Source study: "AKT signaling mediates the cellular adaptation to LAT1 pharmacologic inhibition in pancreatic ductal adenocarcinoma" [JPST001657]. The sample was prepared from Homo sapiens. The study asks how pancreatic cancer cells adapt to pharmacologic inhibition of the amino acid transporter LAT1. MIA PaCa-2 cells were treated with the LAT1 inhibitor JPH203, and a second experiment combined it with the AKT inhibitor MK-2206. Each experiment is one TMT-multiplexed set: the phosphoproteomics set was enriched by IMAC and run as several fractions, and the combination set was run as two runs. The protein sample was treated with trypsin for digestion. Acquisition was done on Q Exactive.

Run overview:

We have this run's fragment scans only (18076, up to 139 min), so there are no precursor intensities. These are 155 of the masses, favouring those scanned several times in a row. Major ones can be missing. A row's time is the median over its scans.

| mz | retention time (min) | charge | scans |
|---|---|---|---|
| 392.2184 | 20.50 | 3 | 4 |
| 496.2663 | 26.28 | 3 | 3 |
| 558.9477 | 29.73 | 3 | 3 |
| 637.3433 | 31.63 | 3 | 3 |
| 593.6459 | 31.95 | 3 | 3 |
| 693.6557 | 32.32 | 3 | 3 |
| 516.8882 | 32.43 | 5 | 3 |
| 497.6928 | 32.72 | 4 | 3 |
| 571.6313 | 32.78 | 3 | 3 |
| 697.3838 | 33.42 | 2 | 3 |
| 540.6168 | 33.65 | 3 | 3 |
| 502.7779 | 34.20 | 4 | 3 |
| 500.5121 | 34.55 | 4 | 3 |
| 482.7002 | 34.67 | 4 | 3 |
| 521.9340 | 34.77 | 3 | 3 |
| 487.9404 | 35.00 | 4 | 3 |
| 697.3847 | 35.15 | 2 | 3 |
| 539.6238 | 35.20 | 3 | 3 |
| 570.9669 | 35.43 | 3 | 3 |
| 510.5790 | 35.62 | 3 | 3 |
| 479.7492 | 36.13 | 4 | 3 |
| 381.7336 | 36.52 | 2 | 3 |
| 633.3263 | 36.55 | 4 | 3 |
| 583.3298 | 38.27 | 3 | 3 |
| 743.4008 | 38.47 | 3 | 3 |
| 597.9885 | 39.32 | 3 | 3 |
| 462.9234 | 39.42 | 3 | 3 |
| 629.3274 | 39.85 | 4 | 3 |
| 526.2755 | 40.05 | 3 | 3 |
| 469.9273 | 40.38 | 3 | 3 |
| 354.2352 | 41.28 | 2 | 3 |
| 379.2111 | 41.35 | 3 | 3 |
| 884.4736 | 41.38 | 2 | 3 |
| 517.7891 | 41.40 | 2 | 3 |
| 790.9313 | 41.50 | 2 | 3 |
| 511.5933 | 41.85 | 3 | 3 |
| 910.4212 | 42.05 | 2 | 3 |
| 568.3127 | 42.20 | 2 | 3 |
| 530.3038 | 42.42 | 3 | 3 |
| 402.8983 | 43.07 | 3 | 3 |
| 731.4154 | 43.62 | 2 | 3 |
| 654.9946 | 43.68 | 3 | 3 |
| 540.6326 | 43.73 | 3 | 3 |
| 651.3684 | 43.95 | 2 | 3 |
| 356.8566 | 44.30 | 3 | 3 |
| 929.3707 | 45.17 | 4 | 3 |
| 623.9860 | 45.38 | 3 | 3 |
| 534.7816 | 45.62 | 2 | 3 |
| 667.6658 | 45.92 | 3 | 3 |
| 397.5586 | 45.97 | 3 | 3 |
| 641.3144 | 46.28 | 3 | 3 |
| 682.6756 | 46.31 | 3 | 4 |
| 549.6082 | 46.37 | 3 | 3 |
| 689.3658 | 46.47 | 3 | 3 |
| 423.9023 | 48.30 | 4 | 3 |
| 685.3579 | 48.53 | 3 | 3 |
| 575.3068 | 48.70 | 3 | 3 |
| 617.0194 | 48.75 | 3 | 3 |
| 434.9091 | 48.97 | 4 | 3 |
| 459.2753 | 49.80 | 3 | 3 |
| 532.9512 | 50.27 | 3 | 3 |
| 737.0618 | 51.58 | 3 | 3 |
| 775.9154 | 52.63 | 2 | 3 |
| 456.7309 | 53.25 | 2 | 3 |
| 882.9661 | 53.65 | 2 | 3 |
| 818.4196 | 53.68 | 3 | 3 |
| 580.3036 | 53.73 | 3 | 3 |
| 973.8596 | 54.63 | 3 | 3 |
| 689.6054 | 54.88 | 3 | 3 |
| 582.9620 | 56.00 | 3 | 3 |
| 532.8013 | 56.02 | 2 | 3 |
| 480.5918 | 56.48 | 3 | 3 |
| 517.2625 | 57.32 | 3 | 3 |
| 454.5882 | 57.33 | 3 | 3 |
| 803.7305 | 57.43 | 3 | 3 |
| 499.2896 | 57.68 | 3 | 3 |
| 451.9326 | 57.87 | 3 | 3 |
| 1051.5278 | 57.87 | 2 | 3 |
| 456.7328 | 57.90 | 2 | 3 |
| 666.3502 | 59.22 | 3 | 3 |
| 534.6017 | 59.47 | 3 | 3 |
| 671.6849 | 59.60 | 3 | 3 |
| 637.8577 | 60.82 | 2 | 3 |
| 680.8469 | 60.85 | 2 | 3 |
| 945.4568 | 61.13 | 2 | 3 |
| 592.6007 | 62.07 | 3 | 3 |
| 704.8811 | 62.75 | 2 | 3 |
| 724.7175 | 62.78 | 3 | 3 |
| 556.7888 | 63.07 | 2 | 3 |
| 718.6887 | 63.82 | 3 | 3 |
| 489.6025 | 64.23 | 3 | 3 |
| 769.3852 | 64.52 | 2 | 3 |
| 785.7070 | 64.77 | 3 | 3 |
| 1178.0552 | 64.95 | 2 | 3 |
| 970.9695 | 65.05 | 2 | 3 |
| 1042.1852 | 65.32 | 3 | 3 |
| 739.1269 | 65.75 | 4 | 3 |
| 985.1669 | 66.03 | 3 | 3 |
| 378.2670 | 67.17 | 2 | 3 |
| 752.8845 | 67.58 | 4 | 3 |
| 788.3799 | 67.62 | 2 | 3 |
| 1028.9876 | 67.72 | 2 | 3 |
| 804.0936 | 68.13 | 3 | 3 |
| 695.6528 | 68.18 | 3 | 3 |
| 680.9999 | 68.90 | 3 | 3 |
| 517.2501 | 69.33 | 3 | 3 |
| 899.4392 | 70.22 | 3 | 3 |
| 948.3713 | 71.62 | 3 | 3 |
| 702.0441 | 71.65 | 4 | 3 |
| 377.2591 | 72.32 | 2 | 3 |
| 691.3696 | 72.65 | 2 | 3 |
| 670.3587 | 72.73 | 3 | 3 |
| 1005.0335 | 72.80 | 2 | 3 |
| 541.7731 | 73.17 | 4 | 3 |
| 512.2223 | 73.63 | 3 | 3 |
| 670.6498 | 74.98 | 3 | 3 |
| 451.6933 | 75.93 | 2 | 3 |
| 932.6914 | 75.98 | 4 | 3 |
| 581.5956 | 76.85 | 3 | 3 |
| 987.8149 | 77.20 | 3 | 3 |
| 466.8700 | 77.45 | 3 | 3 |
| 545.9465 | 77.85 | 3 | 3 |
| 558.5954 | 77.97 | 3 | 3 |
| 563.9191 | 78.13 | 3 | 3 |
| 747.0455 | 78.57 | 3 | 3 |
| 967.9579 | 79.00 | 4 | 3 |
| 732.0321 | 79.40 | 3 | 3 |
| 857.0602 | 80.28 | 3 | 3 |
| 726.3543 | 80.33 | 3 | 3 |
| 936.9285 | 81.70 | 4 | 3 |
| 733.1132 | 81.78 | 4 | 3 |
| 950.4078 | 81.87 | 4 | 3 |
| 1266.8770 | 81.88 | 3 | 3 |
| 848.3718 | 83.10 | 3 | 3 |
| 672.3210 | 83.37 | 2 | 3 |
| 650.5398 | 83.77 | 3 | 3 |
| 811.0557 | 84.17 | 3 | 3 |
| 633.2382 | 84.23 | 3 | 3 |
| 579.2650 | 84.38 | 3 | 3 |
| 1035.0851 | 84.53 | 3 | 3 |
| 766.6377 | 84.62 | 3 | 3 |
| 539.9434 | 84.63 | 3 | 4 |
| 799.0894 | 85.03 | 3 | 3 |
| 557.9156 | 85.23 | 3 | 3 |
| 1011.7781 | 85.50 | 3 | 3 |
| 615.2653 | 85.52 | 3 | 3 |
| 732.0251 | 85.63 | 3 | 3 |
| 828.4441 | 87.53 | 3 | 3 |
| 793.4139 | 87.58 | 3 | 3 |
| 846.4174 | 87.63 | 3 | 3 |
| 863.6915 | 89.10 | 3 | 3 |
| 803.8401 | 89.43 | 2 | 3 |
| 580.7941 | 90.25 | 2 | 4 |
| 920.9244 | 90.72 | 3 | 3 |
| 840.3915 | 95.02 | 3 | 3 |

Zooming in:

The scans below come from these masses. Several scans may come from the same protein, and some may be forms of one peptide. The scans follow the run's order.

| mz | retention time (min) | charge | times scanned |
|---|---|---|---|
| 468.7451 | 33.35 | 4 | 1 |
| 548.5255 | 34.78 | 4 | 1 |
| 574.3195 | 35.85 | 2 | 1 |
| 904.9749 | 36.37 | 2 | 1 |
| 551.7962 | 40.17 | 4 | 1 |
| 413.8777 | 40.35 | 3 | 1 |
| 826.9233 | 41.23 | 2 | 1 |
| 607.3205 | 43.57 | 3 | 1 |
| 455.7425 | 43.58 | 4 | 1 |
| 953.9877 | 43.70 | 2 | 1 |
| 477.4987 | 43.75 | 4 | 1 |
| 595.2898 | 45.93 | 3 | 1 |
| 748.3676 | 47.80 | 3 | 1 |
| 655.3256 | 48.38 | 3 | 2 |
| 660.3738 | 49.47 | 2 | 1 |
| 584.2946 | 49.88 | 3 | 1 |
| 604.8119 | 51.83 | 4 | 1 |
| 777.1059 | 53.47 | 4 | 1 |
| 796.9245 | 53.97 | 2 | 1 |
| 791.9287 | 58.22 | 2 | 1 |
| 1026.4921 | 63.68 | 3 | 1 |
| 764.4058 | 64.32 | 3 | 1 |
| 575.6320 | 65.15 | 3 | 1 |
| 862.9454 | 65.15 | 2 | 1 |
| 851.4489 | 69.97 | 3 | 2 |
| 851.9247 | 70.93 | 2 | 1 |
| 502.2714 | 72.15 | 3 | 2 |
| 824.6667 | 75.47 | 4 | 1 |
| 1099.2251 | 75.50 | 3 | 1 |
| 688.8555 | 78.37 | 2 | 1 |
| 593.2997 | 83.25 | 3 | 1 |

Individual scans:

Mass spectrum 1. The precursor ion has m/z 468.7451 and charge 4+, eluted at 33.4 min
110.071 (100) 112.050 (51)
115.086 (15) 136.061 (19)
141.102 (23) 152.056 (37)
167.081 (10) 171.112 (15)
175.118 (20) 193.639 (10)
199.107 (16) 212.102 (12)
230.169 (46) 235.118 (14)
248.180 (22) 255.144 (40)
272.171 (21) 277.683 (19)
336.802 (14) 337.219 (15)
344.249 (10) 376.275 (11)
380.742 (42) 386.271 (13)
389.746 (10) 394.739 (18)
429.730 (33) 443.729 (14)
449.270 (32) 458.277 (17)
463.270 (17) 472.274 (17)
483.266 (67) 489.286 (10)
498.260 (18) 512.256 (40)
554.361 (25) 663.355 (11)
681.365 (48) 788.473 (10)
Peak assignments: y1 +R = 175.118, y2 +P = 272.171, y4 +PN = 483.266, y6 +PT = 681.365, b1 +(+229.16)-R = 386.271, b1^2 = 193.639, b5^2 = 443.729, b6^2 +H = 512.256, y2-NH3 = 255.144, y6-H2O = 663.355, b3-H3PO4 = 554.361, b3-H3PO4^2 = 277.683, b5-H3PO4 = 788.473, b5-H3PO4^2 = 394.739, b6-H3PO4^2 = 463.270, int(PT-CO) = 171.112, int(PT) = 199.107, int(PN) = 212.102, int(PH) = 235.118, imm(H) = 110.071, intact tag = 230.169
Possible peptides:
* (+229.16)-RVS(+79.97)PHHPAPTPNPR - firm
From: Runt-related transcription factor 1 (RUNX1, Q01196)

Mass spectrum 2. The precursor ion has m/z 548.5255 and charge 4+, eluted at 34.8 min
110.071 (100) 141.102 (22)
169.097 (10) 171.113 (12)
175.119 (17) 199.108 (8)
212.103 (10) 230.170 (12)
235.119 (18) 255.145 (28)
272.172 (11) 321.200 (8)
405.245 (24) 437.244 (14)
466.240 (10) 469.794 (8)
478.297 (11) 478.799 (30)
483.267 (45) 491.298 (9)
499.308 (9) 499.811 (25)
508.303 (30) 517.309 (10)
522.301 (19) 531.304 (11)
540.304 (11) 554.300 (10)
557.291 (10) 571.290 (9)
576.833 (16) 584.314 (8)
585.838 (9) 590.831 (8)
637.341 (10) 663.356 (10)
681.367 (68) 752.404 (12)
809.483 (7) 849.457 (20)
Against scan 1, this peptide measures about 319.12 Da heavier. Shared peaks include scan 1's y1, y2, y4 and y6.
Peak assignments: y1 +R = 175.119, y2 +P = 272.172, y4 +PN = 483.267, y5 +T = 584.314, y6 +P = 681.367, y7 +A = 752.404, y8 +P = 849.457, y2-NH3 = 255.145, y4-NH3 = 466.240, y6-H2O = 663.356, b6-H3PO4^2 = 437.244, b8-H3PO4^2 = 554.300, int(PA-CO) = 141.102, int(PA) = 169.097, int(PT-CO) = 171.113, int(PT) = 199.108, int(PN) = 212.103, int(PH) = 235.119, imm(H) = 110.071, intact tag = 230.170
Possible peptides:
* (+229.16)-TAM(+15.99)RVS(+79.97)PHHPAPTPNPR - fair
* (+229.16)-T(+79.97)AM(+15.99)RVSPHHPAPTPNPR - speculative
From: Runt-related transcription factor 1 (RUNX1, Q01196)

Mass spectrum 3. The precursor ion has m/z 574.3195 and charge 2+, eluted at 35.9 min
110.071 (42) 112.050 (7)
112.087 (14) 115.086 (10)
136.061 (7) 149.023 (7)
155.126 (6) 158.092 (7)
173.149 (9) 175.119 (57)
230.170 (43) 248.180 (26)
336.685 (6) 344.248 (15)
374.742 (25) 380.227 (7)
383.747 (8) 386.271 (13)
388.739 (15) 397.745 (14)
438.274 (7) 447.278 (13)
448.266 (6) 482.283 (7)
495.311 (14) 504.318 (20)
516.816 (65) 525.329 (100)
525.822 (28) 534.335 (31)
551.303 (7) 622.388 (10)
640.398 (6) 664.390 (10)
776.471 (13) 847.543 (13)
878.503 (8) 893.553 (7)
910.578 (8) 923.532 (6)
Peak assignments: y1 +R = 175.119, y4 +AHV = 482.283, b1 +(+229.16)-R = 386.271, y1-NH3 = 158.092, y5-H3PO4 = 551.303, y6-H3PO4 = 664.390, b5-H3PO4 = 776.471, b5-H3PO4^2 = 388.739, b6-H3PO4^2 = 438.274, prec-H3PO4^2 = 525.329, imm(H) = 110.071, imm(R-NH3) = 112.087, intact tag = 230.170
Possible peptides:
* (+229.16)-RLS(+79.97)AHVR - firm
From: Protein naked cuticle homolog 2 (NKD2, Q969F2)

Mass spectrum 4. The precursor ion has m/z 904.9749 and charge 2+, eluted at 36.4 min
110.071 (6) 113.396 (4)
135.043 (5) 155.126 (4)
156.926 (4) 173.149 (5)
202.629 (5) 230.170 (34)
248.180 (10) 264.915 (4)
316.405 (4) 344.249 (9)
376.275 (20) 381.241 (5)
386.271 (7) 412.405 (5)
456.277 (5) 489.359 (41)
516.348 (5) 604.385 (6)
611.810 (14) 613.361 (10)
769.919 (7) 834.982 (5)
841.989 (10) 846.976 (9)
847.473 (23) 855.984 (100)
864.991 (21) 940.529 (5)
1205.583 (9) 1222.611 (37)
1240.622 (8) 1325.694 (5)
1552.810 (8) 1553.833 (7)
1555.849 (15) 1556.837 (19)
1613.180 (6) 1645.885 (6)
Peak assignments: y1 +K(+229.16) = 376.275, y2 +I = 489.359, y3 +D = 604.385, b1 +(+229.16)-R = 386.271, y11-H3PO4 = 1325.694, b2-NH3 = 456.277, b4-H3PO4 = 613.361, b10-H3PO4 = 1222.611, b10-H3PO4^2 = 611.810, a3 = 516.348, prec-H3PO4^2 = 855.984, imm(H) = 110.071, intact tag = 230.170
Possible peptides:
* (+229.16)-RSAS(+79.97)ASHQADIK(+229.16) - tentative
* (+229.16)-RSASAS(+79.97)HQADIK(+229.16) - tentative
* (+229.16)-RS(+79.97)ASASHQADIK(+229.16) - speculative
From: Delta(14)-sterol reductase LBR (LBR, Q14739)

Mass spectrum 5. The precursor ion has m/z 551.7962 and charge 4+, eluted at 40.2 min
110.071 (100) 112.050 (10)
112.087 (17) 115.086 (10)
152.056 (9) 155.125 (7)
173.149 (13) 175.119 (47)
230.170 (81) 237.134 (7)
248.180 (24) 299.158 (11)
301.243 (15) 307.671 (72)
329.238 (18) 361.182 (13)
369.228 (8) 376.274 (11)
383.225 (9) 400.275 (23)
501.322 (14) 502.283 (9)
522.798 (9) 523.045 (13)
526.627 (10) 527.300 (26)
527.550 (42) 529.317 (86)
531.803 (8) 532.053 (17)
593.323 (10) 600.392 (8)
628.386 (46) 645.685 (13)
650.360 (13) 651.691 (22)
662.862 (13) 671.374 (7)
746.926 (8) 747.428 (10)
Peak assignments: y1 +R = 175.119, y3 +GE = 361.182, y5^2 +PR = 307.671, b1 +(+229.16)-V = 329.238, b2 +A = 400.275, b3 +E = 529.317, b4 +V = 628.386, b5^2 +H = 383.225, y5-NH3^2 = 299.158, y10-H3PO4^2 = 671.374, b5-H2O = 747.428, b10-H3PO4^2 = 746.926, a1 = 301.243, a3 = 501.322, a4 = 600.392, prec-H3PO4^4 = 527.300, int(VH) = 237.134, imm(H) = 110.071, imm(R-NH3) = 112.087, intact tag = 230.170, prec-H3PO4^4 M+1 = 527.550
Possible peptides:
* (+229.16)-VAEVHTAK(+229.16)ES(+79.97)PRGER - good
From: Cytoplasmic dynein 2 intermediate chain 1 (DYNC2I1, Q8WVS4)

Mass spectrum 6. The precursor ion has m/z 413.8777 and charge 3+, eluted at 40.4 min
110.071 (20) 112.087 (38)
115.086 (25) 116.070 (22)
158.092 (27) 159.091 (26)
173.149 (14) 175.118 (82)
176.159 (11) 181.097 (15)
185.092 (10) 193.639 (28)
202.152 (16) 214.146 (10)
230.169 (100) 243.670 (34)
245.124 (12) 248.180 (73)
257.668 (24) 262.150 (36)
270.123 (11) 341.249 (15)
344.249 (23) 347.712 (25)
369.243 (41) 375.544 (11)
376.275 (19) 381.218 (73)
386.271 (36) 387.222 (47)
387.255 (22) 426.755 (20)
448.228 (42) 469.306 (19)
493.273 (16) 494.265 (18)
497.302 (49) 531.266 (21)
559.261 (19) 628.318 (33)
Peak assignments: y1 +R = 175.118, y2 +S = 262.150, y3 +W = 448.228, b1 +(+229.16)-R = 386.271, b1^2 = 193.639, b2^2 +Q = 257.668, y1-NH3 = 158.092, y2-NH3 = 245.124, y4-H3PO4 = 531.266, y5-H3PO4 = 628.318, b2-NH3 = 497.302, b4-H3PO4^2 = 347.712, prec-H3PO4^3 = 381.218, imm(R-NH3) = 112.087, imm(W) = 159.091, intact tag = 230.169
Possible peptides:
* (+229.16)-RQPT(+79.97)WSR - firm
From: Tyrosine-protein phosphatase non-receptor type 14 (PTPN14, Q15678)

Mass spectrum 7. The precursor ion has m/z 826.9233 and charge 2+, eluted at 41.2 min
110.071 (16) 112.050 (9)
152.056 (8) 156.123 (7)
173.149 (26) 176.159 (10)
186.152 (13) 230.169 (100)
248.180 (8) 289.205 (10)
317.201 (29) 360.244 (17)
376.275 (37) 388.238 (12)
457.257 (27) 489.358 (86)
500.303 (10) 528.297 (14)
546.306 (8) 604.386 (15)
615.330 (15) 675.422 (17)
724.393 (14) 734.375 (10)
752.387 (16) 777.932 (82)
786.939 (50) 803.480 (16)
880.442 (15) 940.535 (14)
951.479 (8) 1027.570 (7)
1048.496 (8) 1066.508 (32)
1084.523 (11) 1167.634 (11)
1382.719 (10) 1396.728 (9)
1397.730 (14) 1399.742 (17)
Peak assignments: y1 +K(+229.16) = 376.275, y2 +I = 489.358, y3 +D = 604.386, y4 +A = 675.422, y5 +Q = 803.480, y6 +H = 940.535, y7 +S = 1027.570, b1 +(+229.16)-S = 317.201, b2 +A = 388.238, y9-H3PO4 = 1167.634, b3-H3PO4 = 457.257, b4-H3PO4 = 528.297, b5-H3PO4 = 615.330, b6-H3PO4 = 752.387, b7-H3PO4 = 880.442, b8-H3PO4 = 951.479, b9-H3PO4 = 1066.508, a1 = 289.205, a2 = 360.244, prec-H3PO4^2 = 777.932, imm(H) = 110.071, intact tag = 230.169
Possible peptides:
* (+229.16)-SAS(+79.97)ASHQADIK(+229.16) - fair
* (+229.16)-SASAS(+79.97)HQADIK(+229.16) - speculative
From: Delta(14)-sterol reductase LBR (LBR, Q14739)

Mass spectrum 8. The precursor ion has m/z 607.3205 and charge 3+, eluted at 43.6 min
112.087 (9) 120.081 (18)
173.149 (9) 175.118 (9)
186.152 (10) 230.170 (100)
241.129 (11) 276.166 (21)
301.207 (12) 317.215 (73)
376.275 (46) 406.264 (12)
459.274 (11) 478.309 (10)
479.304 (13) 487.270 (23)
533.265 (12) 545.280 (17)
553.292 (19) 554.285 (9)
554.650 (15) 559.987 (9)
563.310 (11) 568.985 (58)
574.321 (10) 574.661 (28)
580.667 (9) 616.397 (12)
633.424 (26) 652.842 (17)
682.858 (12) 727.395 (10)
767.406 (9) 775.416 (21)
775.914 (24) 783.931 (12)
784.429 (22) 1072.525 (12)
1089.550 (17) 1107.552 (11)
Peak assignments: y1 +K(+229.16) = 376.275, y3 +TR = 633.424, y3^2 = 317.215, b1 +(+229.16)-A = 301.207, b3 +GE = 487.270, y3-NH3 = 616.397, b5-NH3 = 727.395, b8-H3PO4 = 1089.550, b8-H3PO4^2 = 545.280, a3 = 459.274, prec-H3PO4^3 = 574.661, imm(R-NH3) = 112.087, imm(F) = 120.081, intact tag = 230.170
Possible peptides:
* (+229.16)-AGETRFT(+79.97)DTRK(+229.16) - fair
* (+229.16)-AGET(+79.97)RFTDTRK(+229.16) - speculative
From: Elongation factor 2 (EEF2, P13639)

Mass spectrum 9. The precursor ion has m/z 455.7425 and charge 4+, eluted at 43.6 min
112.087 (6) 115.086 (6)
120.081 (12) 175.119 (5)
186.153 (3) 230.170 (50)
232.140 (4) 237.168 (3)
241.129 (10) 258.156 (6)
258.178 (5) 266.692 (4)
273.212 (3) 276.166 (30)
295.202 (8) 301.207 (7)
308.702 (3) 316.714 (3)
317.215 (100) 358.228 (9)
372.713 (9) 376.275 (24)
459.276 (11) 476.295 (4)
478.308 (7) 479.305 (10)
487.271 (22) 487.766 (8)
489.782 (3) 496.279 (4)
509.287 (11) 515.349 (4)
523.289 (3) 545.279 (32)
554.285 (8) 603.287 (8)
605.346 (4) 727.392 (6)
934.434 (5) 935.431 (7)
Peak assignments: y1 +K(+229.16) = 376.275, y2^2 +R = 266.692, y3^2 +T = 317.215, b1 +(+229.16)-A = 301.207, b2 +G = 358.228, b3 +E = 487.271, b5^2 +TR = 372.713, y2-NH3 = 515.349, y2-NH3^2 = 258.178, y3-NH3^2 = 308.702, y6-H3PO4^2 = 489.782, b5-NH3 = 727.392, b7-H3PO4^2 = 487.766, b8-H3PO4^2 = 545.279, a1 = 273.212, a3 = 459.276, int(TR) = 258.156, imm(R-NH3) = 112.087, imm(F) = 120.081, intact tag = 230.170
Possible peptides:
* (+229.16)-AGETRFT(+79.97)DTRK(+229.16) - firm
From: Elongation factor 2 (EEF2, P13639)

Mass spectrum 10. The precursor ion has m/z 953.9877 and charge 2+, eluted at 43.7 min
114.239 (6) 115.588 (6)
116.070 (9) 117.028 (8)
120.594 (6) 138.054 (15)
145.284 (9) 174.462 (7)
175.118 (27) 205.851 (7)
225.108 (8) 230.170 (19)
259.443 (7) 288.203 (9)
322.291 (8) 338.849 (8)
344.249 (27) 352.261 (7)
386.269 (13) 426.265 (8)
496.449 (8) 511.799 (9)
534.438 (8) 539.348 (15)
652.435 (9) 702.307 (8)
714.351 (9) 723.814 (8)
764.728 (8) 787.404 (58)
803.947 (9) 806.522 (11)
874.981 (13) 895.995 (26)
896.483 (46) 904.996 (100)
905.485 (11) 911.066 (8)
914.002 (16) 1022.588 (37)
Peak assignments: y1 +R = 175.118, y2 +L = 288.203, b1 +(+229.16)-R = 386.269, b5 = 806.522, b7 +TD = 1022.588, b7^2 = 511.799, y7-H3PO4 = 787.404, b2-NH3 = 426.265, b3-NH3 = 539.348, b4-NH3 = 652.435, prec-H3PO4^2 = 904.996, intact tag = 230.170
Possible peptides:
* (+229.16)-RGILHTDSQSQS(+79.97)LR - tentative
* (+229.16)-RGILHTDSQS(+79.97)QSLR - speculative
* (+229.16)-RGILHTDS(+79.97)QSQSLR - speculative
From: Tyrosine-protein phosphatase non-receptor type 14 (PTPN14, Q15678)

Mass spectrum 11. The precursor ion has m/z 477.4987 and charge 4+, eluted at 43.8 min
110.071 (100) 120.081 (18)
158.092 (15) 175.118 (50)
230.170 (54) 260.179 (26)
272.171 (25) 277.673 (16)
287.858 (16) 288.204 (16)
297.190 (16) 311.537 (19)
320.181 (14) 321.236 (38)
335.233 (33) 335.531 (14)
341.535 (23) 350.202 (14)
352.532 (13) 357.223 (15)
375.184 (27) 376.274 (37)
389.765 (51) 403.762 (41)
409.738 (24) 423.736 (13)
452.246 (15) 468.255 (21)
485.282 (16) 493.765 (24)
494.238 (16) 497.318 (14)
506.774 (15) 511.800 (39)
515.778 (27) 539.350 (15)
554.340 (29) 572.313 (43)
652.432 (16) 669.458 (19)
Peak assignments: y1 +R = 175.118, y2 +L = 288.204, b4 = 669.458, b4^2 = 335.233, b5^2 +H = 403.762, b7^2 +TD = 511.800, b7^3 = 341.535, y1-NH3 = 158.092, y3-H3PO4 = 357.223, y4-H3PO4 = 485.282, y5-H3PO4 = 572.313, b3-NH3 = 539.350, b4-NH3 = 652.432, imm(H) = 110.071, intact tag = 230.170
Possible peptides:
* (+229.16)-RGILHTDSQSQS(+79.97)LR - good
From: Tyrosine-protein phosphatase non-receptor type 14 (PTPN14, Q15678)

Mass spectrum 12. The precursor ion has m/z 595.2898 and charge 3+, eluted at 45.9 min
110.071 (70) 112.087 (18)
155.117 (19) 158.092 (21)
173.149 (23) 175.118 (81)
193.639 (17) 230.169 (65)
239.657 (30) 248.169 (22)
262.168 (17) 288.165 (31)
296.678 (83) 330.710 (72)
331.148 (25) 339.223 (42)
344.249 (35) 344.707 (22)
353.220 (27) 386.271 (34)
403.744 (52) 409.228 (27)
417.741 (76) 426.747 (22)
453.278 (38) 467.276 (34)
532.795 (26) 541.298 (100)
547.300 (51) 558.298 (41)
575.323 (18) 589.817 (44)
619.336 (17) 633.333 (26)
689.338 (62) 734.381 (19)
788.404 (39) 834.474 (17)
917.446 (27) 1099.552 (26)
Peak assignments: y1 +R = 175.118, b1 +(+229.16)-R = 386.271, b1^2 = 193.639, b2^2 +H = 262.168, y1-NH3 = 158.092, y5-CH4SO = 558.298, y6-CH4SO = 689.338, y7-CH4SO = 788.404, y8-CH4SO = 917.446, b3-H3PO4^2 = 296.678, b4-H3PO4^2 = 353.220, b5-H3PO4 = 834.474, b5-H3PO4^2 = 417.741, b6-H3PO4^2 = 467.276, b7-H3PO4^2 = 532.795, b8-H3PO4^2 = 589.817, b9-H3PO4^2 = 633.333, imm(H) = 110.071, imm(R-NH3) = 112.087, intact tag = 230.169
Possible peptides:
* (+229.16)-RHS(+79.97)LEVMNSM(+15.99)VR - good
* (+229.16)-RHS(+79.97)LEVM(+15.99)NSMVR - speculative
From: Tyrosine-protein phosphatase non-receptor type 14 (PTPN14, Q15678)

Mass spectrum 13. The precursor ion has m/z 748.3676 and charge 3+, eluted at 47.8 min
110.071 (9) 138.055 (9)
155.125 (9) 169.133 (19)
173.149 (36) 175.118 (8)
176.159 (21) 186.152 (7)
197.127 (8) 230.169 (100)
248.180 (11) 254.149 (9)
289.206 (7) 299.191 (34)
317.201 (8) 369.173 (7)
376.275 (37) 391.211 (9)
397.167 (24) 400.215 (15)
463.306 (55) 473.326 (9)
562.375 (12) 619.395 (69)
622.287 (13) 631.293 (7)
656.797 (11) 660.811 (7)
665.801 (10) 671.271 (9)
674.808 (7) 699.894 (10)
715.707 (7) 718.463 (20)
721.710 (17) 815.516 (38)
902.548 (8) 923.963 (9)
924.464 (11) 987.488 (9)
Peak assignments: y1 +K(+229.16) = 376.275, y2 +S = 463.306, y3 +V = 562.375, y4 +G = 619.395, y5 +V = 718.463, y6 +P = 815.516, y7 +S = 902.548, y16^2 = 923.963, b1 +(+229.16)-S(+79.97) = 397.167, b10^2 = 671.271, b6-H3PO4^2 = 391.211, b10-H3PO4^2 = 622.287, b11-H3PO4^2 = 665.801, a1 = 369.173, prec-H3PO4^3 = 715.707, int(PV-CO) = 169.133, int(PV) = 197.127, int(PVG) = 254.149, intact tag = 230.169, y16^2 M+1 = 924.464
Possible peptides:
* (+229.16)-S(+79.97)PGRGDC(+57.02)STNSPVGVSK(+229.16) - good
From: Histone-lysine N-methyltransferase, H3 lysine-36 specific (NSD1, Q96L73)

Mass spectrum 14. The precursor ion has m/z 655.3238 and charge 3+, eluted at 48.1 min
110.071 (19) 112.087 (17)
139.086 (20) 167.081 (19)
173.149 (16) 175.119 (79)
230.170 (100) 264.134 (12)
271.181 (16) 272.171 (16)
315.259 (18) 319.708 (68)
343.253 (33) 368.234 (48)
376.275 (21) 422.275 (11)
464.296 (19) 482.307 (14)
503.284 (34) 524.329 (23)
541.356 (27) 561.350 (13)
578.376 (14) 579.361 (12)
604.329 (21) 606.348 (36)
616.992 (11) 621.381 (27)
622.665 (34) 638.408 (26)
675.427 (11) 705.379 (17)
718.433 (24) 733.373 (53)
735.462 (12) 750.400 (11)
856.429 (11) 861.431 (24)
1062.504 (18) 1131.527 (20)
Peak assignments: y1 +R = 175.119, y4 +PIR = 541.356, y4^2 = 271.181, y5 +P = 638.408, y5^2 = 319.708, y6 +P = 735.462, y6^2 = 368.234, b1 +(+229.16)-I = 343.253, b2 +C(+57.02) = 503.284, b3 +T = 604.329, b4 +E = 733.373, b5 +Q = 861.431, b7 +SN = 1062.504, y4-NH3 = 524.329, y5-NH3 = 621.381, y6-NH3 = 718.433, b8-H3PO4 = 1131.527, a1 = 315.259, a4 = 705.379, prec-H3PO4^3 = 622.665, int(PPIR) = 464.296, int(PPPIR) = 561.350, imm(R-NH3) = 112.087, intact tag = 230.170
Possible peptides:
* (+229.16)-IC(+57.02)TEQSNS(+79.97)PPPIRR - good
From: Tyrosine-protein phosphatase non-receptor type 14 (PTPN14, Q15678)

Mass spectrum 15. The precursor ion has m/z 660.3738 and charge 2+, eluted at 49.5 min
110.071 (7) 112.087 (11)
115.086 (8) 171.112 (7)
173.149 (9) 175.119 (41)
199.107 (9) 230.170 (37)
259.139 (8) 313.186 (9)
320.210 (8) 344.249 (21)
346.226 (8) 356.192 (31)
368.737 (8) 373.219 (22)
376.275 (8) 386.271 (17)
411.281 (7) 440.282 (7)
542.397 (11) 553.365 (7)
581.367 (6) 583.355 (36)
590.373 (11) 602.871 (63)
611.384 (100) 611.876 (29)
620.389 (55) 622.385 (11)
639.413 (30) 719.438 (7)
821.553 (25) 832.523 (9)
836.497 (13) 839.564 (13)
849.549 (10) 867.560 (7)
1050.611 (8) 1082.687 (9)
Peak assignments: y1 +R = 175.119, y3 +PT = 373.219, y5 +PL = 583.355, b1 +(+229.16)-R = 386.271, y2-NH3 = 259.139, y3-NH3 = 356.192, y8-H3PO4 = 836.497, b2-NH3 = 440.282, b3-NH3 = 553.365, b4-H3PO4 = 639.413, b4-H3PO4^2 = 320.210, b5-H3PO4^2 = 368.737, b6-H3PO4 = 849.549, a3 = 542.397, prec-H3PO4^2 = 611.384, int(PT-CO) = 171.112, int(PT) = 199.107, imm(R-NH3) = 112.087, intact tag = 230.170
Possible peptides:
* (+229.16)-RALS(+79.97)PLPTR - firm
From: Pleckstrin homology-like domain family B member 1 (PHLDB1, Q86UU1)

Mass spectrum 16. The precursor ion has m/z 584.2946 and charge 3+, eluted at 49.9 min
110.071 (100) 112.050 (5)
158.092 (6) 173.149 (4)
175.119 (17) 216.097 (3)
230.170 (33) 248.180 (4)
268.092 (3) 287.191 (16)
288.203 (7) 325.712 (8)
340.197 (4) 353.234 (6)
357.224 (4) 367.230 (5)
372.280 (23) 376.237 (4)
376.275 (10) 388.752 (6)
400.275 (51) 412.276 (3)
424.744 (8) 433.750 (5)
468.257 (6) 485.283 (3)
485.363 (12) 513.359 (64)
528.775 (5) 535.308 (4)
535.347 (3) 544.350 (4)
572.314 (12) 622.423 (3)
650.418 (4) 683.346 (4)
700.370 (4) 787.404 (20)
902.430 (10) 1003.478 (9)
Against scan 11, this peptide measures about 156.10 Da lighter. Shared peaks include that scan's y1 and y2. Shifted by that mass, divided by the ion's charge: that scan's b4 to 513.359 (b3 here), b5^2 to 325.712 (b4^2 here), b7^2 to 433.750 (b6^2 here).
Peak assignments: y1 +R = 175.119, y2 +L = 288.203, b1 +(+229.16)-G = 287.191, b2 +I = 400.275, b3 +L = 513.359, b4 +H = 650.418, b4^2 = 325.712, b5^2 +T = 376.237, b6^2 +D = 433.750, y1-NH3 = 158.092, y3-H3PO4 = 357.224, y4-H3PO4 = 485.283, y5-H3PO4 = 572.314, y6-H3PO4 = 700.370, y7-H3PO4 = 787.404, y8-H3PO4 = 902.430, y9-H3PO4 = 1003.478, b5-H2O^2 = 367.230, b6-H2O^2 = 424.744, b7-H2O^2 = 468.257, b11-H3PO4^2 = 683.346, a2 = 372.280, a3 = 485.363, a4 = 622.423, int(SQ) = 216.097, imm(H) = 110.071, intact tag = 230.170
Possible peptides:
* (+229.16)-GILHTDSQSQS(+79.97)LR - good
From: Tyrosine-protein phosphatase non-receptor type 14 (PTPN14, Q15678)

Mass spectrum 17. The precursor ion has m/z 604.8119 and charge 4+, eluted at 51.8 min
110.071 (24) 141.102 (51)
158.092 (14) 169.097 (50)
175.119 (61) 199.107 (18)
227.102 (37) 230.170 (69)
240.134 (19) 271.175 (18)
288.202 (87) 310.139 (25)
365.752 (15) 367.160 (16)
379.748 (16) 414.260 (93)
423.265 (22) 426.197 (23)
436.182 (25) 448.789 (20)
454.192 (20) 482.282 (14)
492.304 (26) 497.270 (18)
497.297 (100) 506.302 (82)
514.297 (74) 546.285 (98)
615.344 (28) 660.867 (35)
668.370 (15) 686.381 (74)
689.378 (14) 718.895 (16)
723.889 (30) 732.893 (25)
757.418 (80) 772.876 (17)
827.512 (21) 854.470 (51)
Peak assignments: y1 +R = 175.119, y2 +I = 288.202, y4 +PE = 514.297, y5 +T = 615.344, y6 +A = 686.381, y7 +A = 757.418, y8 +P = 854.470, b3^2 +(+229.16)-GNK(+229.16) = 379.748, y1-NH3 = 158.092, y2-NH3 = 271.175, y4-NH3 = 497.270, y6-H2O = 668.370, b4-H3PO4 = 827.512, b4-H3PO4^2 = 414.260, b6-H3PO4^2 = 506.302, b6-H2O^2 = 546.285, b9-H3PO4^2 = 660.867, b10-H3PO4^2 = 689.378, b11-H3PO4^2 = 732.893, b11-H2O^2 = 772.876, int(PA-CO) = 141.102, int(PA) = 169.097, int(TP) = 199.107, int(PE) = 227.102, int(PAA) = 240.134, int(PPD) = 310.139, int(PPDG) = 367.160, int(PPDGS) = 454.192, intact tag = 230.170
Possible peptides:
* (+229.16)-GNK(+229.16)S(+79.97)PSPPDGSPAATPEIR - fair
* (+229.16)-GNK(+229.16)SPS(+79.97)PPDGSPAATPEIR - speculative
From: Myc box-dependent-interacting protein 1 (BIN1, O00499)

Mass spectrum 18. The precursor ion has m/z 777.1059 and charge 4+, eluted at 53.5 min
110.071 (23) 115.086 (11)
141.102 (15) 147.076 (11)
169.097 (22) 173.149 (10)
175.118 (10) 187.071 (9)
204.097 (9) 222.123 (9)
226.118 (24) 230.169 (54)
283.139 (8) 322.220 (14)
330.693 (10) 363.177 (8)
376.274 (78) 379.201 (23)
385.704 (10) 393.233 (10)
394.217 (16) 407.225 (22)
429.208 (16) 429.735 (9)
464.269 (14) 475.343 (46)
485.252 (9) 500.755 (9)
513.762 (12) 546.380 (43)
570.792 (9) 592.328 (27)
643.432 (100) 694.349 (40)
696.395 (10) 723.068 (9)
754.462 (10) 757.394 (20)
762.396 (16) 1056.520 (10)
Peak assignments: -
Possible peptides: unidentified

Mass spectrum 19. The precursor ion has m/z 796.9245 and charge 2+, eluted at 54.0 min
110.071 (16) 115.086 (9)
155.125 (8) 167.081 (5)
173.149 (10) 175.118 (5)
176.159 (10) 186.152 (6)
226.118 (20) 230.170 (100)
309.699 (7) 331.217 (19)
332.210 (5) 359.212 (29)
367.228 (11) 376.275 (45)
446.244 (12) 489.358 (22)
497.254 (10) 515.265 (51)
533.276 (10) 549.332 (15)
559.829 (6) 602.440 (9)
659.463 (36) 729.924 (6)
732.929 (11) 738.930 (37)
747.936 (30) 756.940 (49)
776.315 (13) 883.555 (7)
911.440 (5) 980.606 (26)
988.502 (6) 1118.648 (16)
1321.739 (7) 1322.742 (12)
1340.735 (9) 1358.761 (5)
Peak assignments: y1 +K(+229.16) = 376.275, y2 +L = 489.358, y3 +L = 602.440, y4 +G = 659.463, y6 +SH = 883.555, y7 +P = 980.606, b1 +(+229.16)-E = 359.212, b2 +S = 446.244, b3-H3PO4 = 515.265, a1 = 331.217, prec-H3PO4^2 = 747.936, imm(H) = 110.071, intact tag = 230.170
Possible peptides:
* (+229.16)-ESS(+79.97)PSHGLLK(+229.16) - firm
From: Deubiquitinating protein VCPIP1 (VCPIP1, Q96JH7)

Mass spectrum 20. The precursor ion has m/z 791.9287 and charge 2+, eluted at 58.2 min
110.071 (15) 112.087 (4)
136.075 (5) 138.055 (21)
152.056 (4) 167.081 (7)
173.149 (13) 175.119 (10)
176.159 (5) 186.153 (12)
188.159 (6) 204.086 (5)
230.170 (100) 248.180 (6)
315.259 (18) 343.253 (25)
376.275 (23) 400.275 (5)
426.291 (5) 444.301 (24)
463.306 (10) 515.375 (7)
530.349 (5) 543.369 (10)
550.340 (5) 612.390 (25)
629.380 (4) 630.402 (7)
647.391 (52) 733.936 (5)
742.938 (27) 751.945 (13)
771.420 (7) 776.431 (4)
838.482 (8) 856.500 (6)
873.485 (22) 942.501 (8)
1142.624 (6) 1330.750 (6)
Peak assignments: y1 +K(+229.16) = 376.275, y2 +S = 463.306, y3 +S = 550.340, y4 +P = 647.391, y5 +E = 776.431, y6 +P = 873.485, b1 +(+229.16)-L = 343.253, b2 +T = 444.301, b3 +V = 543.369, y4-H2O = 629.380, y7-H3PO4 = 942.501, y9-H3PO4 = 1142.624, b2-H2O = 426.291, b4-H3PO4 = 612.390, b6-H3PO4 = 838.482, a1 = 315.259, a3 = 515.375, prec-H3PO4^2 = 742.938, intact tag = 230.170
Possible peptides:
* (+229.16)-LTVS(+79.97)PEPSSK(+229.16) - firm
From: Protein naked cuticle homolog 2 (NKD2, Q969F2)

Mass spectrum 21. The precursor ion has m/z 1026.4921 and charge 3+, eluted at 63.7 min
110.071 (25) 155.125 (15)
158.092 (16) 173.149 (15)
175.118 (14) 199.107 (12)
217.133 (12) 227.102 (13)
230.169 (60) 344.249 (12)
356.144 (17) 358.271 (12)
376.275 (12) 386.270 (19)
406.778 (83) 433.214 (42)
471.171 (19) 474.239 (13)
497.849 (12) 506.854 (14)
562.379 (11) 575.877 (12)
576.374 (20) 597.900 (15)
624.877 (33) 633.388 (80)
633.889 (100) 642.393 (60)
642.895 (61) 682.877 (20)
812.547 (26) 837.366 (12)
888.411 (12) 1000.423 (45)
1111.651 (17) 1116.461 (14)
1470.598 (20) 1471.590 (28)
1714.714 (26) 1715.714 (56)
Peak assignments: y1 +R = 175.118, y5 = 433.214, y9 = 837.366, y10 +Y = 1000.423, y14 = 1470.598, y16 +PF = 1714.714, b1 +(+229.16)-R = 386.270, y1-NH3 = 158.092, b3-H3PO4 = 812.547, b3-H3PO4^2 = 406.778, b6-H3PO4^2 = 575.877, b7-H3PO4^2 = 633.388, a1 = 358.271, int(PEE) = 356.144, int(PEED) = 471.171, intact tag = 230.169, b7-H3PO4^2 M+1 = 633.889, y14 M+1 = 1471.590
Possible peptides:
* (+229.16)-RK(+229.16)S(+79.97)PLQDPFPEEDYSSTEGSGGR - good
From: Interferon alpha/beta receptor 2 (IFNAR2, P48551)

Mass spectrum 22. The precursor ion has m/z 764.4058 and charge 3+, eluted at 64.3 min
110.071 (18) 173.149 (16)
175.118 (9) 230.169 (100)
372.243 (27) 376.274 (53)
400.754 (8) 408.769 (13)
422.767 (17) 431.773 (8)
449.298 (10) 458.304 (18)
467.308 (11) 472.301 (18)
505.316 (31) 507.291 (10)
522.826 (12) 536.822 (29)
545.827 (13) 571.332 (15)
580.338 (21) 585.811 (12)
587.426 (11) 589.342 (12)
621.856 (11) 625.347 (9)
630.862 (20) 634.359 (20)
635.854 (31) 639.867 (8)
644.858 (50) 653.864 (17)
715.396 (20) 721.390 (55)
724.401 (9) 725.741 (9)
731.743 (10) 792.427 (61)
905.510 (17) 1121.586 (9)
Peak assignments: y1 +K(+229.16) = 376.274, y2 +E = 505.316, y3 +E = 634.359, y4 +S = 721.390, y5 +A = 792.427, y6 +I = 905.510, y8 +SE = 1121.586, b1 +(+229.16)-K(+229.16) = 587.426, b6^2 = 585.811, b3-H3PO4^2 = 372.243, b4-H3PO4^2 = 422.767, b5-H3PO4^2 = 472.301, b6-H3PO4^2 = 536.822, b7-H3PO4^2 = 580.338, b8-H3PO4^2 = 644.858, prec-H3PO4^3 = 731.743, intact tag = 230.169
Possible peptides:
* (+229.16)-K(+229.16)SS(+79.97)TVESEIASEEK(+229.16) - fair
* (+229.16)-K(+229.16)S(+79.97)STVESEIASEEK(+229.16) - speculative
* (+229.16)-K(+229.16)SST(+79.97)VESEIASEEK(+229.16) - speculative
From: Zinc finger and BTB domain-containing protein 1 (ZBTB1, Q9Y2K1)

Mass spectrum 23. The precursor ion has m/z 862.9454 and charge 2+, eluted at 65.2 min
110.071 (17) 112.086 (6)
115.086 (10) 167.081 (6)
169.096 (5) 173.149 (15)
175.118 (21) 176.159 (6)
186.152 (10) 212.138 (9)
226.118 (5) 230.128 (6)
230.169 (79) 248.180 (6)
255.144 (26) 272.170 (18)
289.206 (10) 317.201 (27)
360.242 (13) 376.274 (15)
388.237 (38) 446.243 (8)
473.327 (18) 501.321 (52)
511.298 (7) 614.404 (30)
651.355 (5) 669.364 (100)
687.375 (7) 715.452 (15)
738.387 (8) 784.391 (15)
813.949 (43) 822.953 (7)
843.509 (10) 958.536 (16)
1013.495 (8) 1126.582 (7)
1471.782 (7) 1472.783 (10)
Peak assignments: y1 +R = 175.118, y2 +P = 272.170, b1 +(+229.16)-S = 317.201, b2 +A = 388.237, b3 +L = 501.321, b4 +L = 614.404, b5 +T = 715.452, b6 +Q = 843.509, b7 +N(+0.98) = 958.536, y2-NH3 = 255.144, y5-H2O = 511.298, y7-H3PO4 = 669.364, y8-H3PO4 = 784.391, y10-H3PO4 = 1013.495, y11-H3PO4 = 1126.582, a1 = 289.206, a2 = 360.242, a3 = 473.327, prec-H3PO4^2 = 813.949, imm(R-NH3) = 112.086, intact tag = 230.169
Possible peptides:
* (+229.16)-SALLTQN(+0.98)GT(+79.97)GSLPR - good
From: Pleckstrin homology-like domain family B member 1 (PHLDB1, Q86UU1)

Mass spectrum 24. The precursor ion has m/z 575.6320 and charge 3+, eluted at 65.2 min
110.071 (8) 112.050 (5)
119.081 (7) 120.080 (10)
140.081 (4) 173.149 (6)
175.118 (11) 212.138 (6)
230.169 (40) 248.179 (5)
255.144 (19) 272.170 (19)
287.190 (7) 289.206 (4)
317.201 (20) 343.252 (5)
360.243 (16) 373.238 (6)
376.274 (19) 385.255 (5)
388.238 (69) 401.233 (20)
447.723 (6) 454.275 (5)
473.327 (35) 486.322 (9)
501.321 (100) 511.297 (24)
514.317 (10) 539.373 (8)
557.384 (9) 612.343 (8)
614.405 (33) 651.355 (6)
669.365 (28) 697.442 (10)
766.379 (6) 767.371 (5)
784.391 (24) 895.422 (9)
Peak assignments: y1 +R = 175.118, y2 +P = 272.170, y3 +L = 385.255, b1 +(+229.16)-S = 317.201, b2 +A = 388.238, b3 +L = 501.321, b4 +L = 614.405, y2-NH3 = 255.144, y4-H3PO4 = 454.275, y5-H3PO4 = 511.297, y6-H3PO4 = 612.343, y7-H3PO4 = 669.365, b5-H2O = 697.442, a1 = 289.206, a2 = 360.243, a3 = 473.327, intact tag = 230.169
Possible peptides:
* (+229.16)-SALLTQNGTGS(+79.97)LPR at M+1 - good
From: Pleckstrin homology-like domain family B member 1 (PHLDB1, Q86UU1)

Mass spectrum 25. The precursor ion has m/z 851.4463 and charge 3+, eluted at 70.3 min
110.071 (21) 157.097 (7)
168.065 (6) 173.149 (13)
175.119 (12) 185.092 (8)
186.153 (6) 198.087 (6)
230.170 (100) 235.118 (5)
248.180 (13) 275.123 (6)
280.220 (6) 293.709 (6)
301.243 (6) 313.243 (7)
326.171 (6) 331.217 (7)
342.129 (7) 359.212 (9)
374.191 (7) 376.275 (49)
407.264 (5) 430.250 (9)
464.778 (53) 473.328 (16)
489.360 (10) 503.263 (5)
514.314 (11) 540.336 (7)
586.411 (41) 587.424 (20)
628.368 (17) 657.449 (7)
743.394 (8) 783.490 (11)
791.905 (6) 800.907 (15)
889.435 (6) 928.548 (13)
Peak assignments: y1 +K(+229.16) = 376.275, y2 +L = 489.360, y3 +P = 586.411, y3^2 = 293.709, y4 +A = 657.449, b1 +(+229.16)-K(+229.16) = 587.424, b3^2 +PE = 407.264, b4 +D = 928.548, b4^2 = 464.778, b5^2 +V = 514.314, b7^2 +LD = 628.368, b9^2 +DD = 743.394, b10^2 +D = 800.907, y6-H3PO4 = 783.490, b10-H2O^2 = 791.905, int(PED) = 342.129, intact tag = 230.170
Possible peptides:
* (+229.16)-K(+229.16)PEDVLDDDDAGS(+79.97)APLK(+229.16) - good
From: Basigin (BSG, P35613)

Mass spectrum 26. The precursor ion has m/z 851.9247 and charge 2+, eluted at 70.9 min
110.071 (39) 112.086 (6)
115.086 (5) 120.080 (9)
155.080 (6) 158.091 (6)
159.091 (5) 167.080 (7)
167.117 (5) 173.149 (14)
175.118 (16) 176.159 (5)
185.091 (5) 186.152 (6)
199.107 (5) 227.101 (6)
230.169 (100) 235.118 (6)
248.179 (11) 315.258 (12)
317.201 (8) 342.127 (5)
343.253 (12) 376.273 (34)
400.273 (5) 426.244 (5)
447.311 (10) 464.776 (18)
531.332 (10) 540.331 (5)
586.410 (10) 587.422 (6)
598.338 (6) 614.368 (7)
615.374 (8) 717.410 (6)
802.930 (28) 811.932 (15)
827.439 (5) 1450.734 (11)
Peak assignments: y1 +R = 175.118, b1 +(+229.16)-L = 343.253, b2 +G = 400.273, y1-NH3 = 158.091, b4-H3PO4 = 598.338, b6-H3PO4 = 827.439, a1 = 315.258, prec-H3PO4^2 = 802.930, imm(R-NH3) = 112.086, imm(F) = 120.080, intact tag = 230.169
Possible peptides:
* (+229.16)-LGES(+79.97)QTLQQFSR - tentative
* (+229.16)-LGESQT(+79.97)LQQFSR - speculative
* (+229.16)-LGESQTLQQFS(+79.97)R - speculative
From: Spectrin alpha chain, non-erythrocytic 1 (SPTAN1, Q13813)

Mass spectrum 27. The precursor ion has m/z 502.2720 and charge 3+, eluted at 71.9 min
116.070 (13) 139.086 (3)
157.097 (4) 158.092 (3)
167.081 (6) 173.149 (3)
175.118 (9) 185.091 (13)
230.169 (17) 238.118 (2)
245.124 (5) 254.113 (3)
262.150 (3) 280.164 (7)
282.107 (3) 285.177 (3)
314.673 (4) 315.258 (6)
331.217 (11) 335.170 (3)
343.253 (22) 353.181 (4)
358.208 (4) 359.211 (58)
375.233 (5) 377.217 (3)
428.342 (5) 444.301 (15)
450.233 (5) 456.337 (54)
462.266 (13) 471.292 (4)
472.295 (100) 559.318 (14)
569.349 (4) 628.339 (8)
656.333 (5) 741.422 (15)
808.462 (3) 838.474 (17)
Peak assignments: y1 +R = 175.118, y2 +S = 262.150, y3 +L = 375.233, y4 +S = 462.266, y5 +P = 559.318, y5^2 = 280.164, b1 +(+229.16)-E = 359.211, b2 +L = 472.295, b3 +P = 569.349, y1-NH3 = 158.092, y2-NH3 = 245.124, y3-NH3 = 358.208, y6-H3PO4 = 628.339, y6-H3PO4^2 = 314.673, y7-H3PO4 = 741.422, y8-H3PO4 = 838.474, a1 = 331.217, a2 = 444.301, int(PS-CO) = 157.097, int(PS-H2O) = 167.081, int(PS) = 185.091, intact tag = 230.169
Possible peptides:
* (+229.16)-ELPPLS(+79.97)PSLSR - firm
From: Pleckstrin homology-like domain family B member 1 (PHLDB1, Q86UU1)

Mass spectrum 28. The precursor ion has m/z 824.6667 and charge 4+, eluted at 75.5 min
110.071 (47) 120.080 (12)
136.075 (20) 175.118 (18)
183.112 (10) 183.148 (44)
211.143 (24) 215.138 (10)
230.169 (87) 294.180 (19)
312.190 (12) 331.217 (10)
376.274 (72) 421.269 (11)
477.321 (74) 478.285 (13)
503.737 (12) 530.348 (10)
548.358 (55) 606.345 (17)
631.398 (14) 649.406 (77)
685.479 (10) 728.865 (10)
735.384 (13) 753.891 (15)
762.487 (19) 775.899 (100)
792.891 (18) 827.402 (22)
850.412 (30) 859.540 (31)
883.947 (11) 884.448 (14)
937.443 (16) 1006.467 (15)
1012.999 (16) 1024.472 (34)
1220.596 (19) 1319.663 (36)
Peak assignments: y1 +K(+229.16) = 376.274, y2 +T = 477.321, y3 +A = 548.358, y4 +T = 649.406, y5 +L = 762.487, y6 +P = 859.540, b1 +(+229.16)-T = 331.217, b2 +F = 478.285, b3 +Q = 606.345, b4 +E = 735.384, b5 +D = 850.412, b6 +S = 937.443, b7 +S = 1024.472, b9 +PV = 1220.596, b10 +V = 1319.663, b11^2 +H = 728.865, b12^2 +Q = 792.891, y3-H2O = 530.348, y4-H2O = 631.398, y6-H2O^2 = 421.269, b7-H2O = 1006.467, b13-H3PO4^2 = 827.402, b14-H3PO4^2 = 883.947, int(PL-CO) = 183.148, int(PL) = 211.143, int(LT) = 215.138, int(PLT-H2O) = 294.180, int(PLT) = 312.190, imm(H) = 110.071, imm(F) = 120.080, intact tag = 230.169, b14-H3PO4^2 M+1 = 884.448
Possible peptides:
* (+229.16)-TFQEDSSPVVHQS(+79.97)LQEVSEPLTATK(+229.16) - good
From: Tyrosine-protein phosphatase non-receptor type 14 (PTPN14, Q15678)

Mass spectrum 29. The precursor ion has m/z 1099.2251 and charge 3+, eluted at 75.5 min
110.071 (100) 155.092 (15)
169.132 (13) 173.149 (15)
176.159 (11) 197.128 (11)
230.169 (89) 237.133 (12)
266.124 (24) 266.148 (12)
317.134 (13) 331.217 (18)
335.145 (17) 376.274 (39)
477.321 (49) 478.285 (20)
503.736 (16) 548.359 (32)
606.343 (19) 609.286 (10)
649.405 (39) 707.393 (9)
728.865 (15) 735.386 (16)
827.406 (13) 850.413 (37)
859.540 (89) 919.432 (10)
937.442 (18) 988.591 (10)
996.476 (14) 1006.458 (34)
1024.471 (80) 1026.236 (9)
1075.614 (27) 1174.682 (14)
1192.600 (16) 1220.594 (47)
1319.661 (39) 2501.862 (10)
Same neutral mass as scan 28, at another charge and at about the same time. Recurring here: scan 28's b9, b10, b11^2, y1, y2, y3, y4 and y6.
Peak assignments: y1 +K(+229.16) = 376.274, y2 +T = 477.321, y3 +A = 548.359, y4 +T = 649.405, y6 +PL = 859.540, y7 +E = 988.591, y8 +S = 1075.614, y9 +V = 1174.682, b1 +(+229.16)-T = 331.217, b2 +F = 478.285, b3 +Q = 606.343, b4 +E = 735.386, b5 +D = 850.413, b6 +S = 937.442, b7 +S = 1024.471, b9 +PV = 1220.594, b10 +V = 1319.661, b11^2 +H = 728.865, y11-H2O^2 = 707.393, b6-H2O = 919.432, b7-H2O = 1006.458, b13-H3PO4^2 = 827.406, a7 = 996.476, a9 = 1192.600, int(PV-CO) = 169.132, int(PV) = 197.128, int(VH) = 237.133, int(HQ) = 266.124, imm(H) = 110.071, intact tag = 230.169
Possible peptides:
* (+229.16)-TFQEDSSPVVHQS(+79.97)LQEVSEPLTATK(+229.16) - firm
From: Tyrosine-protein phosphatase non-receptor type 14 (PTPN14, Q15678)

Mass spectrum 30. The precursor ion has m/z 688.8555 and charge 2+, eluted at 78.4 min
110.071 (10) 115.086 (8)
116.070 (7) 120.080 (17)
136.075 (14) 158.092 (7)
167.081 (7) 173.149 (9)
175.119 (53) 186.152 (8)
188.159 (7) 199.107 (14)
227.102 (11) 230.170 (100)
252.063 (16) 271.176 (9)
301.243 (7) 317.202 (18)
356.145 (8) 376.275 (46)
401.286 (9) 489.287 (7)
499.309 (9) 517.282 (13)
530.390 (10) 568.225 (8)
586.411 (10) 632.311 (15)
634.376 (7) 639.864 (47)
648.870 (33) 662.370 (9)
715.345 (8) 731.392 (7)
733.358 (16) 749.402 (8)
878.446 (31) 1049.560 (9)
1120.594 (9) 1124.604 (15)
Peak assignments: y1 +R = 175.119, y3 +IL = 401.286, b1 +(+229.16)-S = 317.202, y1-NH3 = 158.092, y2-NH3 = 271.176, b3-H3PO4 = 499.309, b4-H3PO4 = 662.370, b5-H3PO4 = 749.402, b6-H3PO4 = 878.446, prec-H3PO4^2 = 639.864, imm(Y) = 136.075, intact tag = 230.170
Possible peptides:
* (+229.16)-SLS(+79.97)YSEILR - fair
* (+229.16)-SLSYS(+79.97)EILR - speculative
From: Engulfment and cell motility protein 2 (ELMO2, Q96JJ3)

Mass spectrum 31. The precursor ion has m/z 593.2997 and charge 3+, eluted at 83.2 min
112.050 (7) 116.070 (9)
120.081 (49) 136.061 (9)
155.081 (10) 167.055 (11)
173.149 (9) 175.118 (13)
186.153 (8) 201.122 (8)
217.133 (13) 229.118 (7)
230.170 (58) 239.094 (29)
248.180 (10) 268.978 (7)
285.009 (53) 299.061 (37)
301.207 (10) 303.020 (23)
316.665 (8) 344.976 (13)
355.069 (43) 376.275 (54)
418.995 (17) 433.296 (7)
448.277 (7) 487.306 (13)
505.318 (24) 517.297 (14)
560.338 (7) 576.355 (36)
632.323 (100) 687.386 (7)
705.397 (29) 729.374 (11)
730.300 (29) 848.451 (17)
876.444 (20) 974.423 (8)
Peak assignments: y1 +K(+229.16) = 376.275, y2 +E = 505.318, y3 +A = 576.355, y4 +E = 705.397, b1 +(+229.16)-A = 301.207, b2 +F = 448.277, b4 +S(+79.97)D = 730.300, b6 +PF = 974.423, y2-H2O = 487.306, y4-H2O = 687.386, b3-H3PO4 = 517.297, b4-H3PO4 = 632.323, b5-H3PO4 = 729.374, b6-H3PO4 = 876.444, int(VE-CO) = 201.122, int(VE) = 229.118, imm(F) = 120.081, intact tag = 230.170
Possible peptides:
* (+229.16)-AFS(+79.97)DPFVEAEK(+229.16) - firm
From: Heat shock 70 kDa protein 4 (HSPA4, P34932)

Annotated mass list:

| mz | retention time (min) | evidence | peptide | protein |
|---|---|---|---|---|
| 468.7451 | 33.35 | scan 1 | (+229.16)-RVS(+79.97)PHHPAPTPNPR | RUNX1 |
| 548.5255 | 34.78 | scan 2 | (+229.16)-TAM(+15.99)RVS(+79.97)PHHPAPTPNPR (site uncertain) | RUNX1 |
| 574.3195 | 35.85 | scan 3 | (+229.16)-RLS(+79.97)AHVR | NKD2 |
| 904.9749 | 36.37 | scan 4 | (+229.16)-RSAS(+79.97)ASHQADIK(+229.16) (site uncertain) | LBR |
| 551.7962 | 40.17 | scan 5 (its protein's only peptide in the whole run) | (+229.16)-VAEVHTAK(+229.16)ES(+79.97)PRGER | DYNC2I1 (rests on one peptide) |
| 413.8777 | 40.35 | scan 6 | (+229.16)-RQPT(+79.97)WSR | PTPN14 |
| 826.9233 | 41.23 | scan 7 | (+229.16)-SAS(+79.97)ASHQADIK(+229.16) (site uncertain) | LBR |
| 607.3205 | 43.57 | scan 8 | (+229.16)-AGETRFT(+79.97)DTRK(+229.16) (site uncertain) | EEF2 |
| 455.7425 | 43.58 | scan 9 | (+229.16)-AGETRFT(+79.97)DTRK(+229.16) | EEF2 |
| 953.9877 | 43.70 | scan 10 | (+229.16)-RGILHTDSQSQS(+79.97)LR (site uncertain) | PTPN14 |
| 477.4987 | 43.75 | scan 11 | (+229.16)-RGILHTDSQSQS(+79.97)LR | PTPN14 |
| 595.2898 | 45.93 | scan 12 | (+229.16)-RHS(+79.97)LEVMNSM(+15.99)VR (site uncertain) | PTPN14 |
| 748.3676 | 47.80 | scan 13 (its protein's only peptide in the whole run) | (+229.16)-S(+79.97)PGRGDC(+57.02)STNSPVGVSK(+229.16) | NSD1 (rests on one peptide) |
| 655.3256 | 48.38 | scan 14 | (+229.16)-IC(+57.02)TEQSNS(+79.97)PPPIRR | PTPN14 |
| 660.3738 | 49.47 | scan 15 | (+229.16)-RALS(+79.97)PLPTR | PHLDB1 |
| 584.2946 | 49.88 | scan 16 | (+229.16)-GILHTDSQSQS(+79.97)LR | PTPN14 |
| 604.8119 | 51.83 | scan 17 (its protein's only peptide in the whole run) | (+229.16)-GNK(+229.16)S(+79.97)PSPPDGSPAATPEIR (site uncertain) | BIN1 (rests on one peptide) |
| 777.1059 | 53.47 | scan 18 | unassigned | - |
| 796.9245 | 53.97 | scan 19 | (+229.16)-ESS(+79.97)PSHGLLK(+229.16) | VCPIP1 |
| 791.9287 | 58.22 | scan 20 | (+229.16)-LTVS(+79.97)PEPSSK(+229.16) | NKD2 |
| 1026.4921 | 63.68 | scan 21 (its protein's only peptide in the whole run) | (+229.16)-RK(+229.16)S(+79.97)PLQDPFPEEDYSSTEGSGGR | IFNAR2 (rests on one peptide) |
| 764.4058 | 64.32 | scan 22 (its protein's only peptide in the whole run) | (+229.16)-K(+229.16)SS(+79.97)TVESEIASEEK(+229.16) (site uncertain) | ZBTB1 (rests on one peptide) |
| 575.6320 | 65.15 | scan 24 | (+229.16)-SALLTQNGTGS(+79.97)LPR at M+1 | PHLDB1 |
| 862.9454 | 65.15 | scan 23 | (+229.16)-SALLTQN(+0.98)GT(+79.97)GSLPR | PHLDB1 |
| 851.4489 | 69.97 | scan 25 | (+229.16)-K(+229.16)PEDVLDDDDAGS(+79.97)APLK(+229.16) | BSG |
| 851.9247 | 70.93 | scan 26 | (+229.16)-LGES(+79.97)QTLQQFSR (site uncertain) | SPTAN1 |
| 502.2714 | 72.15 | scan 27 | (+229.16)-ELPPLS(+79.97)PSLSR | PHLDB1 |
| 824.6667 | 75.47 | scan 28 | (+229.16)-TFQEDSSPVVHQS(+79.97)LQEVSEPLTATK(+229.16) | PTPN14 |
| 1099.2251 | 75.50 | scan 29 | (+229.16)-TFQEDSSPVVHQS(+79.97)LQEVSEPLTATK(+229.16) | PTPN14 |
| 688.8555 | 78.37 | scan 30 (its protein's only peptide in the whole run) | (+229.16)-SLS(+79.97)YSEILR (site uncertain) | ELMO2 (rests on one peptide) |
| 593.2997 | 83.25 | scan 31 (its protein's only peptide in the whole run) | (+229.16)-AFS(+79.97)DPFVEAEK(+229.16) | HSPA4 (rests on one peptide) |

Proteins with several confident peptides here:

- Scans 1 and 2: 2 peptides of Runt-related transcription factor 1 (RUNX1, Q01196). These scans cover residues 207-223 of its 453 residues.
- Scans 3 and 20: 2 peptides of Protein naked cuticle homolog 2 (NKD2, Q969F2). These scans cover residues 173-182 and 214-220 of its 451 residues.
- Scans 4 and 7: 2 peptides of Delta(14)-sterol reductase LBR (LBR, Q14739). These scans cover residues 96-107 of its 615 residues.
- Scans 6, 10, 11, 12, 14, 16, 28 and 29: 6 peptides of Tyrosine-protein phosphatase non-receptor type 14 (PTPN14, Q15678). These scans cover residues 307-326, 454-467, 608-632 and 640-651 of its 1187 residues.
- Scans 15, 23, 24 and 27: 3 peptides of Pleckstrin homology-like domain family B member 1 (PHLDB1, Q86UU1). These scans cover residues 456-475 and 1007-1020 of its 1377 residues.